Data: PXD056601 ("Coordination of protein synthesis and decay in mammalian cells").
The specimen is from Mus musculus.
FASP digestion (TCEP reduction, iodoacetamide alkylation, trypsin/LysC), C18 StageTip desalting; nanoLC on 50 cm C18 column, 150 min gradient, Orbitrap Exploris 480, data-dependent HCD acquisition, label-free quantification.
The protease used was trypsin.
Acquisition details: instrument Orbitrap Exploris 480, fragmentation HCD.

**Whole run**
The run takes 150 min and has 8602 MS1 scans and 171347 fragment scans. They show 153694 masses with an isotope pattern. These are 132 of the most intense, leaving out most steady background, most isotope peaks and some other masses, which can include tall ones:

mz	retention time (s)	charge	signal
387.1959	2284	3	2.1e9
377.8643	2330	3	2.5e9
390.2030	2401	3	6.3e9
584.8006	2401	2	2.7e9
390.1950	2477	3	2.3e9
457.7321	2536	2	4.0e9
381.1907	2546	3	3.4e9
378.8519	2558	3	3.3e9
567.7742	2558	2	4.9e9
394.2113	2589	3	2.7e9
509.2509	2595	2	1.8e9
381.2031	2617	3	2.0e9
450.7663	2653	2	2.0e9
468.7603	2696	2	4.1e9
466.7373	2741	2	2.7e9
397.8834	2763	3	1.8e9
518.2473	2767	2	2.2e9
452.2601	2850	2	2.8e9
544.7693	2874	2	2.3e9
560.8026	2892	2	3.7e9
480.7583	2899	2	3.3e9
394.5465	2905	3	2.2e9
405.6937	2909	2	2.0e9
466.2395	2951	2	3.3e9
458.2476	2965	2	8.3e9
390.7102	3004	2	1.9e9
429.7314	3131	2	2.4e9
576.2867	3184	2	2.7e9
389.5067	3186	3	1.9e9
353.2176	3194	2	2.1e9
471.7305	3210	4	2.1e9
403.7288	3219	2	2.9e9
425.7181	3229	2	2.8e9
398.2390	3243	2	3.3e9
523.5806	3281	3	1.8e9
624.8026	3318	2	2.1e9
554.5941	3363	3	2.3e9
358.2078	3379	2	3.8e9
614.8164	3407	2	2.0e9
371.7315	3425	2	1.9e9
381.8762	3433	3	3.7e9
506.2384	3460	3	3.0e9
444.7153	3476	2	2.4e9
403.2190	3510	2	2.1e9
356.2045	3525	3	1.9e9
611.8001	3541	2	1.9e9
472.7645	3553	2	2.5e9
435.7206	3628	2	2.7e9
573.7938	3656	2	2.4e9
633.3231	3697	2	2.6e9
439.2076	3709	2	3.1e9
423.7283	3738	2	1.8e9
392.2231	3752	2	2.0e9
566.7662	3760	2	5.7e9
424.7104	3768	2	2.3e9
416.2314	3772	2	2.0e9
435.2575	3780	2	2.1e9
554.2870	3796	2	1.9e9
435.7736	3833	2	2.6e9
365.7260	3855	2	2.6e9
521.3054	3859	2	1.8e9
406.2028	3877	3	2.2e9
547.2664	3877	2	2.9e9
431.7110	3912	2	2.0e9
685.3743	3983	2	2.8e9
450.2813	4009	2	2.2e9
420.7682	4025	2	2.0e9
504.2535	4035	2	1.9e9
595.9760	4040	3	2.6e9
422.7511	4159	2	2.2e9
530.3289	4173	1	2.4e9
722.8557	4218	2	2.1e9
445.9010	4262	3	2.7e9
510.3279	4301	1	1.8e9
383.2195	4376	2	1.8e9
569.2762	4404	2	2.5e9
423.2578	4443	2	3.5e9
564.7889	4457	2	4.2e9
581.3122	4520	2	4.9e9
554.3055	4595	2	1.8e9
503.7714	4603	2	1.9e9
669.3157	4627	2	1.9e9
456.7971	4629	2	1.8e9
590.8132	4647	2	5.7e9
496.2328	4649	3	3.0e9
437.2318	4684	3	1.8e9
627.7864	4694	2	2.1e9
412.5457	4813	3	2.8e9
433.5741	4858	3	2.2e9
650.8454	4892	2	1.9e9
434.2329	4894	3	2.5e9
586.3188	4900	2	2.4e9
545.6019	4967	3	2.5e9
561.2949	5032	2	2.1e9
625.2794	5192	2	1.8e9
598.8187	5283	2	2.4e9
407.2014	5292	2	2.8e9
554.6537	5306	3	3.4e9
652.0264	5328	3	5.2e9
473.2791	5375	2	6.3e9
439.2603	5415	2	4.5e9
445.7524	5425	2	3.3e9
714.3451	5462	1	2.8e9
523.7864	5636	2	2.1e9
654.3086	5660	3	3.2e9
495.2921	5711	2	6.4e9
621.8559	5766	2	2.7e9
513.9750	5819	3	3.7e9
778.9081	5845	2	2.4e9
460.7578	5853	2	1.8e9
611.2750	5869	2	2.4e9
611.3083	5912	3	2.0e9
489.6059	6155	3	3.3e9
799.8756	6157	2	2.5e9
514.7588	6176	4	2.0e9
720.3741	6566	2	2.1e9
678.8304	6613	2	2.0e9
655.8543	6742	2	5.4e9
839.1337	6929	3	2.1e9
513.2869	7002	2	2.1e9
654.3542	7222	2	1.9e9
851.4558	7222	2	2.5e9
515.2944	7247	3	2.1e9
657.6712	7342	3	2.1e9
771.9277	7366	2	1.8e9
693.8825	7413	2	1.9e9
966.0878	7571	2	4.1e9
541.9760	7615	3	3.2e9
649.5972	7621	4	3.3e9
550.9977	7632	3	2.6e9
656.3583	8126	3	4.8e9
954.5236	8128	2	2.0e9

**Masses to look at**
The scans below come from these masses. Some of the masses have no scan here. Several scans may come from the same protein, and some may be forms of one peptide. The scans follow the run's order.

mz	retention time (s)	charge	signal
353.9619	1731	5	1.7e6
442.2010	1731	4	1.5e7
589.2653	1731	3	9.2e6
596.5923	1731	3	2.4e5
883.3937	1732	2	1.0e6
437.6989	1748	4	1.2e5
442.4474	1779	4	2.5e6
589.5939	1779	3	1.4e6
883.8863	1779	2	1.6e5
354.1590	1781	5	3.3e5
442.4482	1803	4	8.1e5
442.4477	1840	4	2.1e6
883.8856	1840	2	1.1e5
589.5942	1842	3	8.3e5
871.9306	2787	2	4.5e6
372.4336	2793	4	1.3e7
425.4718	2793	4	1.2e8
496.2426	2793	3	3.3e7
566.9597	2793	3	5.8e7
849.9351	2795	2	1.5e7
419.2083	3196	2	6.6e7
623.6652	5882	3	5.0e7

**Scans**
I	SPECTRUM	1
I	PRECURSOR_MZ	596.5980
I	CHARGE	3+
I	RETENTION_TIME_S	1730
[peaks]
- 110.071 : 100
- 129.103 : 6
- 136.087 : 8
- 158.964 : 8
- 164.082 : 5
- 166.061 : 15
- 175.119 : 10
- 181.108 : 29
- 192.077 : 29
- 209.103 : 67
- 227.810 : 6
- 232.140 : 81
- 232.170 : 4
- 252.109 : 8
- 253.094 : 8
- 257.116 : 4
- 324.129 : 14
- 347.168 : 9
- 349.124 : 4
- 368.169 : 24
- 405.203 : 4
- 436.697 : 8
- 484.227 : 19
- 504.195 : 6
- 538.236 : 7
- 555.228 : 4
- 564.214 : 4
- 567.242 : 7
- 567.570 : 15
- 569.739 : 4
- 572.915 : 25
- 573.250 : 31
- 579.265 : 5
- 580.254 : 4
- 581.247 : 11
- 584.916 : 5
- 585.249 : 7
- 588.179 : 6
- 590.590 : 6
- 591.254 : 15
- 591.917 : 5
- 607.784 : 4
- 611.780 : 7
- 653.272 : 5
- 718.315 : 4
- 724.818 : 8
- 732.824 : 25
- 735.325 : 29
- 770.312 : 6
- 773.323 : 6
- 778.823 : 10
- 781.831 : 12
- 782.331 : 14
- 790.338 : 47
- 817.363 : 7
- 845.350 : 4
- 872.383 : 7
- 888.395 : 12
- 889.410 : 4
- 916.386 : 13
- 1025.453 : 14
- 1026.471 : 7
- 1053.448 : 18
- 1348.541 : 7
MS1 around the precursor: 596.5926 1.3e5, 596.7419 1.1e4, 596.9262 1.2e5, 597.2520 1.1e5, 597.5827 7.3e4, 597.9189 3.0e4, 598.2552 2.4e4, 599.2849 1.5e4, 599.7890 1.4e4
Potential peptides: none found

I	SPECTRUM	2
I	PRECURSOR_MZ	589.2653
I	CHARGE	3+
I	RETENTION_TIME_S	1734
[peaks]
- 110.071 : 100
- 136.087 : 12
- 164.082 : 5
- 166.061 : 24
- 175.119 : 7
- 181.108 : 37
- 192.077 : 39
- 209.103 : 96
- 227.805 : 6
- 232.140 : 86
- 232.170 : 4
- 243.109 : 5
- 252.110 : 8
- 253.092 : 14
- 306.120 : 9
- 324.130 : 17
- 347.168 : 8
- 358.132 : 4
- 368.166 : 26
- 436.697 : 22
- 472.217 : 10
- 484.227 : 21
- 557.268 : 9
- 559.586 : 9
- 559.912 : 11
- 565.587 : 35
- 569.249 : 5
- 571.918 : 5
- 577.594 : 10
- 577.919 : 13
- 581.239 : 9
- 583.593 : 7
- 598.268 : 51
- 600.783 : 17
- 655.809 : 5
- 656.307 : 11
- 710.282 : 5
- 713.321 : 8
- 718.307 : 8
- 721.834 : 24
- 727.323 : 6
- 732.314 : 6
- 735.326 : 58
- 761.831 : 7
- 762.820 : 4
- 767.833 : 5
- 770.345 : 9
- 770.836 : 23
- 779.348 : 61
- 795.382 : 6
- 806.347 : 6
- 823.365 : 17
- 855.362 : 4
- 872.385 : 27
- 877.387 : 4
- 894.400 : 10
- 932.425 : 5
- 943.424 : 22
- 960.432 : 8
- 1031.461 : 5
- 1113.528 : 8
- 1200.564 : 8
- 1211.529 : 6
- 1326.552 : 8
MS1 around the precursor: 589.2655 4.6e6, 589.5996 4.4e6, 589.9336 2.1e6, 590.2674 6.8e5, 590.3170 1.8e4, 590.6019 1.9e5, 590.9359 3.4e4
Potential peptides:
  AHDNQSGLAHHNHDGR (near certain)
From: a variant or close relative of OTTMUSG00000019138 protein (Gm10439, Q32MH1)
Ion assignments:
imm H: 110.071
y1: 175.119
a2: 181.108
b2: 209.103
y2: 232.140
internal NQ: 243.109
internal HN: 252.110
internal HD: 253.092
b3-18: 306.120
b3: 324.130
y3: 347.168
y6^2+: 368.166
y7^2+: 436.697
y8^2+: 472.217
y4: 484.227
y10^2+: 557.268
y15^3+: 565.587
y5-17: 581.239
prec-17^3+: 583.593
y5: 598.268
y11^2+: 600.783
y12-18^2+: 655.809
y12-17^2+: 656.307
b7: 710.282
y13-17^2+: 713.321
y6-17: 718.307
y13^2+: 721.834
y6: 735.326
b14^2+: 767.833
y14-18^2+: 770.345
y14-17^2+: 770.836
y14^2+: 779.348
b8-17: 806.347
b8: 823.365
y7-17: 855.362
y7: 872.385
b9-17: 877.387
b9: 894.400
y8: 943.424
b10: 1031.461
y10: 1113.528
y11: 1200.564

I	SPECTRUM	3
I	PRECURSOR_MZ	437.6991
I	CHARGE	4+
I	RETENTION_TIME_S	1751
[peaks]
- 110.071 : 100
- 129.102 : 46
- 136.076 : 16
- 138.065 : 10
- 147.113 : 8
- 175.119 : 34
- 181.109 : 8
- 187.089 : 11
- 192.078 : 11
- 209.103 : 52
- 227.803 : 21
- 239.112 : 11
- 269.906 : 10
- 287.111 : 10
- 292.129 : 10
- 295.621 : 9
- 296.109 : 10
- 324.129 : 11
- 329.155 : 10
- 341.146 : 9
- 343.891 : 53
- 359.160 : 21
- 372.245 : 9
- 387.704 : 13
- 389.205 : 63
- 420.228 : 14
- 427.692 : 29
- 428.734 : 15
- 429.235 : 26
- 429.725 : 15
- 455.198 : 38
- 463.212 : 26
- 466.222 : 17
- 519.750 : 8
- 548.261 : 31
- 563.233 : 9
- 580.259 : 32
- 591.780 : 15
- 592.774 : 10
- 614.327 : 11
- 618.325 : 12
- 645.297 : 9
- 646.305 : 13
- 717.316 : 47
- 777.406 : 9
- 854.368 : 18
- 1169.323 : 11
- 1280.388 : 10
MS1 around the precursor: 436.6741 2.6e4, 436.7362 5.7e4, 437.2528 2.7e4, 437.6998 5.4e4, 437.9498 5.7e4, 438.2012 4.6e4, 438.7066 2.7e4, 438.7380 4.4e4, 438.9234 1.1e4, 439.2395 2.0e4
Against scan 2, this peptide measures about 18.01 Da lighter. Shared peaks include that scan's b2, b3 and y1. Moved by the same mass, divided by the ion's charge: scan 2's y3 to 329.155, y4 to 466.222, y5 to 580.259, y6 to 717.316, y6^2+ to 359.160.
Potential peptides:
  AHDNQSGLAHHNHD[Dehydrated]GR (very likely)
From: a variant or close relative of OTTMUSG00000019138 protein (Gm10439, Q32MH1)
Ion assignments:
imm H: 110.071
y1: 175.119
a2: 181.109
b2: 209.103
b3: 324.129
y3: 329.155
y6^2+: 359.160
y7^2+: 427.692
y8^2+: 463.212
y4: 466.222
y9^2+: 519.750
y10^2+: 548.261
y5-17: 563.233
y5: 580.259
y11^2+: 591.780
y6: 717.316
y7: 854.368

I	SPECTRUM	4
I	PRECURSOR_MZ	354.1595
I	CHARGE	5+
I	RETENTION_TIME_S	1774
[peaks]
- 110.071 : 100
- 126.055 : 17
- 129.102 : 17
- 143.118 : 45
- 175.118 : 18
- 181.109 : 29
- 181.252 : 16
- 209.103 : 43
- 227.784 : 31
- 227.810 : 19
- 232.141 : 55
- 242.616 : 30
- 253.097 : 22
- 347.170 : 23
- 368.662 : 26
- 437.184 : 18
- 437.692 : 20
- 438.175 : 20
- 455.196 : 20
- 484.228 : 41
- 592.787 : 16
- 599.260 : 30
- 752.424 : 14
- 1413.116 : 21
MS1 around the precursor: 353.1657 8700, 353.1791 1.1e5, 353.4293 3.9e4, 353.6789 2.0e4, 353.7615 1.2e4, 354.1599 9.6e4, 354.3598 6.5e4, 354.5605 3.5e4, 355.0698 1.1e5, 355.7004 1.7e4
Compared with scan 2, the neutral mass is about 0.99 Da heavier. The peaks in common include that scan's b2, y1, y2, y3 and y4. Shifted by that mass, divided by the ion's charge: that scan's y5 to 599.260, y6^2+ to 368.662, y7^2+ to 437.184.
Potential peptides:
  AHDNQSGLAHHN[Deamidated]HDGR (near certain)
From: a variant or close relative of OTTMUSG00000019138 protein (Gm10439, Q32MH1)
Ion assignments:
imm H: 110.071
y1: 175.118
a2: 181.109
b2: 209.103
y2: 232.141
y4^2+: 242.616
y3: 347.170
y6^2+: 368.662
y7^2+: 437.184
b4: 438.175
y4: 484.228
y5: 599.260

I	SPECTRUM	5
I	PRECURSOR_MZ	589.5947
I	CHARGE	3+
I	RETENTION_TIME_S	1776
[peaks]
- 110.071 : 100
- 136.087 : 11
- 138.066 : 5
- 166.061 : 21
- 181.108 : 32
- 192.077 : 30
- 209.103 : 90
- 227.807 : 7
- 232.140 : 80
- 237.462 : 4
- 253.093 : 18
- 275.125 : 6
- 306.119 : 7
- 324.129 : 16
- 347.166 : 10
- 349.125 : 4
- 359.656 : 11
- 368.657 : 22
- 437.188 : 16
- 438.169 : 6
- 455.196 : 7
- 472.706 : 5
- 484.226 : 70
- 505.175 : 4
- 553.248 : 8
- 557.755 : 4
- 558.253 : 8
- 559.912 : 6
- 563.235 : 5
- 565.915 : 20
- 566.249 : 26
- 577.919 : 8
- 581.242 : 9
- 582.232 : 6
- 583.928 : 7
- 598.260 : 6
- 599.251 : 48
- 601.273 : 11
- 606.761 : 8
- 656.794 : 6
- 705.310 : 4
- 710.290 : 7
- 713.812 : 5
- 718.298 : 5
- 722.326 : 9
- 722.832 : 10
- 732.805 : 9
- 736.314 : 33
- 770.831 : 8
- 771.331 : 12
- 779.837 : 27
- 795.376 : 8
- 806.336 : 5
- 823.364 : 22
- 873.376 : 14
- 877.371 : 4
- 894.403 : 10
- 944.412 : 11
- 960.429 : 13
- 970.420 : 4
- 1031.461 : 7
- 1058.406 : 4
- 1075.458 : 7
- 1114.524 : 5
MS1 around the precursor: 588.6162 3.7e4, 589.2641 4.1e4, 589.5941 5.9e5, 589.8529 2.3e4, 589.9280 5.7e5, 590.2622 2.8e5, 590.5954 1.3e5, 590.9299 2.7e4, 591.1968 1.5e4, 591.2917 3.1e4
The same neutral mass as scan 4, at another charge and at about the same time. Shared peaks include scan 4's b2, b4, y2, y3, y4, y5, y6^2+ and y7^2+.
Potential peptides:
  AHDNQSGLAHHN[Deamidated]HDGR (near certain)
From: a variant or close relative of OTTMUSG00000019138 protein (Gm10439, Q32MH1)
Ion assignments:
imm H: 110.071
a2: 181.108
b2: 209.103
y2: 232.140
internal HD: 253.093
internal HH: 275.125
b3-18: 306.119
b3: 324.129
y3: 347.166
y6-18^2+: 359.656
y6^2+: 368.657
y7^2+: 437.188
b4: 438.169
y8^2+: 472.706
y4: 484.226
internal HN[Deamidated]HD: 505.175
y10^2+: 557.755
y15^3+: 565.915
y15^3+ M+1: 566.249
y5-18: 581.242
y5-17: 582.232
y5: 599.251
y11^2+: 601.273
y12-17^2+: 656.794
b7: 710.290
y13-17^2+: 713.812
y6-18: 718.298
y13^2+: 722.326
y13^2+ M+1: 722.832
y6: 736.314
y14-18^2+: 770.831
y14-17^2+: 771.331
y14^2+: 779.837
a8: 795.376
b8-17: 806.336
b8: 823.364
y7: 873.376
b9-17: 877.371
b9: 894.403
y8: 944.412
b10: 1031.461
y10: 1114.524

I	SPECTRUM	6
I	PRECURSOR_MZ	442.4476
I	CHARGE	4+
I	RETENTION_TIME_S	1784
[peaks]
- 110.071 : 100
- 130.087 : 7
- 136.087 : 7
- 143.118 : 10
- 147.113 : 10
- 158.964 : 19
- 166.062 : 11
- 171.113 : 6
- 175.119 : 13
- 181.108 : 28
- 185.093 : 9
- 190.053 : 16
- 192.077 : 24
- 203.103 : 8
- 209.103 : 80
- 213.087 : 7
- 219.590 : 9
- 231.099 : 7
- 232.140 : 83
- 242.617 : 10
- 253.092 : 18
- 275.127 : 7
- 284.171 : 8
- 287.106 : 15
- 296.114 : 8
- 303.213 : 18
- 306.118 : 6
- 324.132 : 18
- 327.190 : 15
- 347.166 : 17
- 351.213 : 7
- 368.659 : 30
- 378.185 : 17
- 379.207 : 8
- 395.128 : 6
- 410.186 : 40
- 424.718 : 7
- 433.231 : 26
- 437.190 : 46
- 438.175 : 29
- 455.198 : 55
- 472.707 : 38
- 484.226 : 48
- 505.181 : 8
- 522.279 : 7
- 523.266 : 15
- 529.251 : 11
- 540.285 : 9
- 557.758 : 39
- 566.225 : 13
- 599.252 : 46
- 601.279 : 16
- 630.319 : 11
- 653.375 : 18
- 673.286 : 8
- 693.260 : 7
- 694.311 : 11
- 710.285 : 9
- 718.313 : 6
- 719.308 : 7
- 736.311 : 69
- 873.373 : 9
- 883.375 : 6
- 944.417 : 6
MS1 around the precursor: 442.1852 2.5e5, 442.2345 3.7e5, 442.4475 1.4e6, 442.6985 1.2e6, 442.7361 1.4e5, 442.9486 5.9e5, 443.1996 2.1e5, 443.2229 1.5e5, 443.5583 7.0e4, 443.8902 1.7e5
Same neutral mass as scan 4, at another charge and at about the same time. Recurring here: scan 4's y1, y2, y3, y4, y4^2+, y5, y6^2+ and y7^2+.
Potential peptides:
  AHDNQSGLAHHN[Deamidated]HDGR (near certain)
From: a variant or close relative of OTTMUSG00000019138 protein (Gm10439, Q32MH1)
Ion assignments:
imm H: 110.071
internal GL-28: 143.118
internal GL: 171.113
y1: 175.119
a2: 181.108
b2: 209.103
b4^2+: 219.590
y2: 232.140
y4^2+: 242.617
internal HD: 253.092
internal HH: 275.127
b3-18: 306.118
b3: 324.132
y3: 347.166
y6^2+: 368.659
internal GLAH: 379.207
y7^2+: 437.190
b4: 438.175
y8^2+: 472.707
y4: 484.226
internal HN[Deamidated]HD: 505.181
y9^2+: 529.251
y10^2+: 557.758
b5: 566.225
y5: 599.252
y11^2+: 601.279
b7-17: 693.260
b7: 710.285
y6: 736.311
y7: 873.373
y8: 944.417

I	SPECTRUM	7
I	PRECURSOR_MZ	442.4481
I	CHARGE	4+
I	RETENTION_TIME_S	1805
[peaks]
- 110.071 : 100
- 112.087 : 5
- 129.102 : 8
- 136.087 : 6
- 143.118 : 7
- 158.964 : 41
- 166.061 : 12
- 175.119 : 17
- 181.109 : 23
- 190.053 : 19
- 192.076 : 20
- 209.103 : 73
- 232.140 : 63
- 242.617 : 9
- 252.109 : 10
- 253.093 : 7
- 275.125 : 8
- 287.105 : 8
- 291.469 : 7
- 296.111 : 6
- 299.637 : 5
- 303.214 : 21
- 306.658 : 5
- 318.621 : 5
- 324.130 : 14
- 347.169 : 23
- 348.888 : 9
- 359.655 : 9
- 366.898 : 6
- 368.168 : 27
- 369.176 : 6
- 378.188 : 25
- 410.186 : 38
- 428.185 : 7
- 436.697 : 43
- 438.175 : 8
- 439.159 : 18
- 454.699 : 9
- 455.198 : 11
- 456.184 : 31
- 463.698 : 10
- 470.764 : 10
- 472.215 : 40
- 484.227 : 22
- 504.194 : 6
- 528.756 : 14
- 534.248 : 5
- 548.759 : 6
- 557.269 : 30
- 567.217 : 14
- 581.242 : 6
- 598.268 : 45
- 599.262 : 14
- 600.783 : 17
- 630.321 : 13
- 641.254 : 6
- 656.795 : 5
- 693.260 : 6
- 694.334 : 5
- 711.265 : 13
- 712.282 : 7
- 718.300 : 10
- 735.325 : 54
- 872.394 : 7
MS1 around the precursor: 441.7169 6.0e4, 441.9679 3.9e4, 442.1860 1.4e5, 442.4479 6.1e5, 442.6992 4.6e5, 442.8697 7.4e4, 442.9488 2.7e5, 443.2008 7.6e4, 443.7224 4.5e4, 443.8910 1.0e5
The same neutral mass as scan 5, in a different charge state and at about the same time. A modification may sit on another residue here, which would move the fragments between the two sites. The peaks in common include that scan's b2, b3, y2, y3 and y4.
Potential peptides:
  AHDN[Deamidated]QSGLAHHNHDGR (likely)
  AHDNQ[Deamidated]SGLAHHNHDGR (long shot)
These differ only in where the modification sits.
From: a variant or close relative of OTTMUSG00000019138 protein (Gm10439, Q32MH1)
Ion assignments, taking the likeliest candidate:
imm H: 110.071
imm R-17: 112.087
y1: 175.119
a2: 181.109
b2: 209.103
y2: 232.140
y4^2+: 242.617
internal HN: 252.109
internal HD: 253.093
internal HH: 275.125
y7^3+: 291.469
y5^2+: 299.637
b6-18^2+: 318.621
b3: 324.130
y3: 347.169
y6-17^2+: 359.655
y6^2+: 368.168
y7-17^2+: 428.185
y7^2+: 436.697
b4: 439.159
y8-17^2+: 463.698
y8^2+: 472.215
y4: 484.227
internal HNHD: 504.194
y9^2+: 528.756
y10-17^2+: 548.759
y10^2+: 557.269
b5: 567.217
y5-17: 581.242
y5: 598.268
y11^2+: 600.783
b7-18: 693.260
b7: 711.265
y6-17: 718.300
y6: 735.325
y7: 872.394

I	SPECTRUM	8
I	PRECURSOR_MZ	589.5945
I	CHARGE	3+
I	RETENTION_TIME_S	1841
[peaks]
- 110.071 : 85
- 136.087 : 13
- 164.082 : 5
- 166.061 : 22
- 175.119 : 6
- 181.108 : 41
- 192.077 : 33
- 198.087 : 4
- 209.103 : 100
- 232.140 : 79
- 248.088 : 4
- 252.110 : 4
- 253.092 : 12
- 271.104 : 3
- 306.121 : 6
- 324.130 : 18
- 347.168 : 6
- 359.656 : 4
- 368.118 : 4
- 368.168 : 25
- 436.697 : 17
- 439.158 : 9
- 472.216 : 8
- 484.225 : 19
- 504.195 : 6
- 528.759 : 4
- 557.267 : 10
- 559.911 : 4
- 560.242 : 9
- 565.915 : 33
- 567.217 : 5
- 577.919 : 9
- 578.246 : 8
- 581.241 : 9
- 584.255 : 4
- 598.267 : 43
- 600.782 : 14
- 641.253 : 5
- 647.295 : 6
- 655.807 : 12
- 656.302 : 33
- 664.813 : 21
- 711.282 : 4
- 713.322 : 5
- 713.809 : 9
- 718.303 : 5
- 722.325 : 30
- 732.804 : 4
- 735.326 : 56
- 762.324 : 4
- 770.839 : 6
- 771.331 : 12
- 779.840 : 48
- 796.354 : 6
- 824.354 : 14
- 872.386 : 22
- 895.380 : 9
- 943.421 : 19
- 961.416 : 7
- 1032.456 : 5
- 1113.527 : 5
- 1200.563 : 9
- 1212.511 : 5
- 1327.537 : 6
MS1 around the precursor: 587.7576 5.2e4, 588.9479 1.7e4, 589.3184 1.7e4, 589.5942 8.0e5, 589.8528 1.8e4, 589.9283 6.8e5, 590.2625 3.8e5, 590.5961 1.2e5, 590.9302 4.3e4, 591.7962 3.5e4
Same neutral mass as scan 6, in a different charge state. A modification may sit on another residue here, which would move the fragments between the two sites. The peaks in common include that scan's b2, b3, y1, y2, y3 and y4.
Potential peptides:
  AHDN[Deamidated]QSGLAHHNHDGR (near certain)
From: a variant or close relative of OTTMUSG00000019138 protein (Gm10439, Q32MH1)
Ion assignments:
imm H: 110.071
y1: 175.119
a2: 181.108
b2: 209.103
y2: 232.140
internal HN: 252.110
internal HD: 253.092
b3-18: 306.121
b3: 324.130
y3: 347.168
y6-17^2+: 359.656
internal HDN[Deamidated]: 368.118
y6^2+: 368.168
y7^2+: 436.697
b4: 439.158
y8^2+: 472.216
y4: 484.225
internal HNHD: 504.195
y9^2+: 528.759
y10^2+: 557.267
y15^3+: 565.915
b5: 567.217
y5-17: 581.241
y5: 598.267
y11^2+: 600.782
y12-18^2+: 655.807
y12-17^2+: 656.302
y12^2+: 664.813
y13-18^2+: 713.322
y13-17^2+: 713.809
y6-17: 718.303
y13^2+: 722.325
y6: 735.326
y14-18^2+: 770.839
y14-17^2+: 771.331
y14^2+: 779.840
a8: 796.354
b8: 824.354
y7: 872.386
b9: 895.380
y8: 943.421
b10: 1032.456
y10: 1113.527
y11: 1200.563

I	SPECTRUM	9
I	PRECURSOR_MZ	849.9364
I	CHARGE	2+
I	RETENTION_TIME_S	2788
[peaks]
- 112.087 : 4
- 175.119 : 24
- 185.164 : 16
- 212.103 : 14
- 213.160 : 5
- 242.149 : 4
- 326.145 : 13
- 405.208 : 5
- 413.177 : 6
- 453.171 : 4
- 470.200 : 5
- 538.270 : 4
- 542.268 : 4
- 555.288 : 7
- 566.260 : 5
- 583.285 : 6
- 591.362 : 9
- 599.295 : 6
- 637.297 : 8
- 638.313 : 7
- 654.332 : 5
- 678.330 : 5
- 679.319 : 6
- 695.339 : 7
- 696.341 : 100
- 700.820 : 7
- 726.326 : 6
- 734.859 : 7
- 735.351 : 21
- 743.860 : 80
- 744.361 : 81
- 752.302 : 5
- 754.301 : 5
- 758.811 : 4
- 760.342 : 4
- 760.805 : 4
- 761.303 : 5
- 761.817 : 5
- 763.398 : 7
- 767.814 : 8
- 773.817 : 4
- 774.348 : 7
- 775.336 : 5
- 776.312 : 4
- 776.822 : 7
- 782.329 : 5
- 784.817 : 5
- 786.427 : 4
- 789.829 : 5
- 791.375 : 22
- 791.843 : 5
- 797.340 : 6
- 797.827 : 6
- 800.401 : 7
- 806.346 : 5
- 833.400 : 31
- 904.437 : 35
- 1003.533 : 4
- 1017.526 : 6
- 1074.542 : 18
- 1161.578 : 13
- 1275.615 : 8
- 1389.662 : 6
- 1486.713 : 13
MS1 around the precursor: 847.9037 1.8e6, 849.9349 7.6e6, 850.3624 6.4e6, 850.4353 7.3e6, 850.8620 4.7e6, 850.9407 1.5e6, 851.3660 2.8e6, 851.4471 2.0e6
Potential peptides:
  VLPNNSGIAHPGHTER (near certain)
From: a variant or close relative of OTTMUSG00000019138 protein (Gm10439, Q32MH1)
Ion assignments:
imm R-17: 112.087
y1: 175.119
a2: 185.164
internal PN: 212.103
b2: 213.160
internal GIA: 242.149
internal PNN: 326.145
y3: 405.208
internal PNNS: 413.177
internal PNNSG: 470.200
y4: 542.268
internal PNNSGI: 583.285
y12^2+: 638.313
y6-18: 678.330
y6-17: 679.319
y13^2+: 695.339
y6: 696.341
y14-18^2+: 734.859
y14-17^2+: 735.351
y14^2+: 743.860
y14^2+ M+1: 744.361
y15^2+: 800.401
y7: 833.400
y8: 904.437
b10: 1003.533
y9: 1017.526
y10: 1074.542
y11: 1161.578
y12: 1275.615
y13: 1389.662
y14: 1486.713

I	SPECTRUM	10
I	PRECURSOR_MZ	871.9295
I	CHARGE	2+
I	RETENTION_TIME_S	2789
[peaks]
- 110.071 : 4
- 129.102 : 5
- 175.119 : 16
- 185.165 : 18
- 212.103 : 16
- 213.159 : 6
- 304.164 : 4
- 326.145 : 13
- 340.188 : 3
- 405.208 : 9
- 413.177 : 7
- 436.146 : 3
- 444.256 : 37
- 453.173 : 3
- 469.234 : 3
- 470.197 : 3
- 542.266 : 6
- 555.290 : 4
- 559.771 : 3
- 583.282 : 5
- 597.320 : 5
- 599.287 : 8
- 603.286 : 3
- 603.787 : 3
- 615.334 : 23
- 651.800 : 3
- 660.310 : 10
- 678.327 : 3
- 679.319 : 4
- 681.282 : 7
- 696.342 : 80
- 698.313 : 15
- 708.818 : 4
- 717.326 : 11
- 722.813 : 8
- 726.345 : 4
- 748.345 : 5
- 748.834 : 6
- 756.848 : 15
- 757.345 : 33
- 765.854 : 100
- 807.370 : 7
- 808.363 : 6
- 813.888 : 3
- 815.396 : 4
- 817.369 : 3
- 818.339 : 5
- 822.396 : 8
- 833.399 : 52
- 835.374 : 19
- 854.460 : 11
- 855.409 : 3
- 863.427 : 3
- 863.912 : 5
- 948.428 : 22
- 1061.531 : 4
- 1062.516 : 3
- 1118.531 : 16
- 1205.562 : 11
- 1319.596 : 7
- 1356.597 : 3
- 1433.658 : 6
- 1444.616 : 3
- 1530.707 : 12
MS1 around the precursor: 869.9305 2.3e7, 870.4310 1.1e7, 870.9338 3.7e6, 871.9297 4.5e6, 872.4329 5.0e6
Potential peptides:
  VLPNNSGIDHPGHTER (near certain)
From: a variant or close relative of OTTMUSG00000019138 protein (Gm10439, Q32MH1)
Ion assignments:
imm H: 110.071
y1: 175.119
a2: 185.165
internal PN: 212.103
b2: 213.159
y2: 304.164
internal PNN: 326.145
y3: 405.208
internal PNNS: 413.177
internal PNNSG: 470.197
y4: 542.266
y10^2+: 559.771
internal PNNSGI: 583.282
y5: 599.287
y11^2+: 603.286
y11^2+ M+1: 603.787
y12-17^2+: 651.800
y12^2+: 660.310
y6-18: 678.327
y6-17: 679.319
y6: 696.342
y13-17^2+: 708.818
y13^2+: 717.326
y14-18^2+: 756.848
y14-17^2+: 757.345
y14^2+: 765.854
y15-17^2+: 813.888
y7-18: 815.396
y15^2+: 822.396
y7: 833.399
prec-17^2+: 863.427
y8: 948.428
y10: 1118.531
y11: 1205.562
y12: 1319.596
y13: 1433.658
y14: 1530.707

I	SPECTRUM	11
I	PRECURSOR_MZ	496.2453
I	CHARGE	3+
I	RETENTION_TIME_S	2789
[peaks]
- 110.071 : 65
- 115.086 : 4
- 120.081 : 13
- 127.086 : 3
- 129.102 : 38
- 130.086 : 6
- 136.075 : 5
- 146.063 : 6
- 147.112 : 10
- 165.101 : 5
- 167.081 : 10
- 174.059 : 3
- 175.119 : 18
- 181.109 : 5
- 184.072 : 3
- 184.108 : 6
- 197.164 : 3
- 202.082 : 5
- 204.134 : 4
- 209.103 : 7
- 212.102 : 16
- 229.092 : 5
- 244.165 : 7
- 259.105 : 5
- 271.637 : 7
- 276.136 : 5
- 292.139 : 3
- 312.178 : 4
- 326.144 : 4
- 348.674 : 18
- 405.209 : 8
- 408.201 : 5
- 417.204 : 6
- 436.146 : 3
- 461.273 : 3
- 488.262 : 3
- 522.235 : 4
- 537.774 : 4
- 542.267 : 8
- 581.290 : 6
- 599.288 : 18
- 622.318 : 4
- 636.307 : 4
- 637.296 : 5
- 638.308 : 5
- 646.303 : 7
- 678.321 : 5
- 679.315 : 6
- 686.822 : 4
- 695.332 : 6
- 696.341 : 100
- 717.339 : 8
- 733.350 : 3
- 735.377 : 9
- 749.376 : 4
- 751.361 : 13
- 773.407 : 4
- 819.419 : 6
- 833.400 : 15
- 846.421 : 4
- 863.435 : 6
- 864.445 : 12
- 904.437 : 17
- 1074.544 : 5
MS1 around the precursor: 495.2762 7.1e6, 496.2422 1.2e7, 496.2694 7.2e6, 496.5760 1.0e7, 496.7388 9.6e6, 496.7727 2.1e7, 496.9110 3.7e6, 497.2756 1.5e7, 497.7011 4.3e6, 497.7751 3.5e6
Against scan 9, this peptide measures about 212.14 Da lighter. Shared peaks include scan 9's y3, y4, y6, y7, y8, y10, y12^2+ and y13^2+.
Potential peptides:
  PNNSGIAHPGHTER (near certain)
From: a variant or close relative of OTTMUSG00000019138 protein (Gm10439, Q32MH1)
Ion assignments:
imm H: 110.071
y1: 175.119
internal AH-28: 181.109
internal NS-18: 184.072
a2: 184.108
internal NS: 202.082
internal AH: 209.103
b2: 212.102
internal NN: 229.092
internal NSG: 259.105
y4^2+: 271.637
internal HPG: 292.139
b3: 326.144
y6^2+: 348.674
y3: 405.209
y7-18^2+: 408.201
y7^2+: 417.204
y10^2+: 537.774
y4: 542.267
y11^2+: 581.290
y5: 599.288
b7-18: 636.307
b7-17: 637.296
y12^2+: 638.308
y6-17: 679.315
y13-17^2+: 686.822
y13^2+: 695.332
y6: 696.341
y7: 833.400
y8: 904.437
y10: 1074.544

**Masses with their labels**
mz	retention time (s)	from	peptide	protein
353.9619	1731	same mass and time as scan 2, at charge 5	AHDNQSGLAHHNHDGR	a variant or close relative of OTTMUSG00000019138 protein (Q32MH1)
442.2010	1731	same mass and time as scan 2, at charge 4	AHDNQSGLAHHNHDGR	a variant or close relative of OTTMUSG00000019138 protein (Q32MH1)
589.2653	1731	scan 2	AHDNQSGLAHHNHDGR	a variant or close relative of OTTMUSG00000019138 protein (Q32MH1)
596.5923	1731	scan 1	unknown	-
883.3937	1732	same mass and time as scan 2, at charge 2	AHDNQSGLAHHNHDGR	a variant or close relative of OTTMUSG00000019138 protein (Q32MH1)
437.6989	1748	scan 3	AHDNQSGLAHHNHD[Dehydrated]GR	a variant or close relative of OTTMUSG00000019138 protein (Q32MH1)
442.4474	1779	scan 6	AHDNQSGLAHHN[Deamidated]HDGR	a variant or close relative of OTTMUSG00000019138 protein (Q32MH1)
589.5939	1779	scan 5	AHDNQSGLAHHN[Deamidated]HDGR	a variant or close relative of OTTMUSG00000019138 protein (Q32MH1)
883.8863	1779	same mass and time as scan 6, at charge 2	AHDNQSGLAHHN[Deamidated]HDGR	a variant or close relative of OTTMUSG00000019138 protein (Q32MH1)
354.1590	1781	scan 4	AHDNQSGLAHHN[Deamidated]HDGR	a variant or close relative of OTTMUSG00000019138 protein (Q32MH1)
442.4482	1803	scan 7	AHDN[Deamidated]QSGLAHHNHDGR (site uncertain)	a variant or close relative of OTTMUSG00000019138 protein (Q32MH1)
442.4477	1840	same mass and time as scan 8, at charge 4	AHDN[Deamidated]QSGLAHHNHDGR	a variant or close relative of OTTMUSG00000019138 protein (Q32MH1)
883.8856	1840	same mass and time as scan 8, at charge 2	AHDN[Deamidated]QSGLAHHNHDGR	a variant or close relative of OTTMUSG00000019138 protein (Q32MH1)
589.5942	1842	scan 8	AHDN[Deamidated]QSGLAHHNHDGR	a variant or close relative of OTTMUSG00000019138 protein (Q32MH1)
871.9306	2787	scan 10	VLPNNSGIDHPGHTER	a variant or close relative of OTTMUSG00000019138 protein (Q32MH1)
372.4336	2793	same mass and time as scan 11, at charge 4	PNNSGIAHPGHTER	a variant or close relative of OTTMUSG00000019138 protein (Q32MH1)
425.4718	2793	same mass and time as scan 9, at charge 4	VLPNNSGIAHPGHTER	a variant or close relative of OTTMUSG00000019138 protein (Q32MH1)
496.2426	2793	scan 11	PNNSGIAHPGHTER	a variant or close relative of OTTMUSG00000019138 protein (Q32MH1)
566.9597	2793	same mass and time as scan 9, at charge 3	VLPNNSGIAHPGHTER	a variant or close relative of OTTMUSG00000019138 protein (Q32MH1)
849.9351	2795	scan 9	VLPNNSGIAHPGHTER	a variant or close relative of OTTMUSG00000019138 protein (Q32MH1)
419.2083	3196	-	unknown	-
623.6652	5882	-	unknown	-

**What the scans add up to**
- Scans 2, 3, 4, 5, 6, 7, 8, 9, 10 and 11: 4 peptides of OTTMUSG00000019138 protein (Gm10439, Q32MH1) or of its close relatives.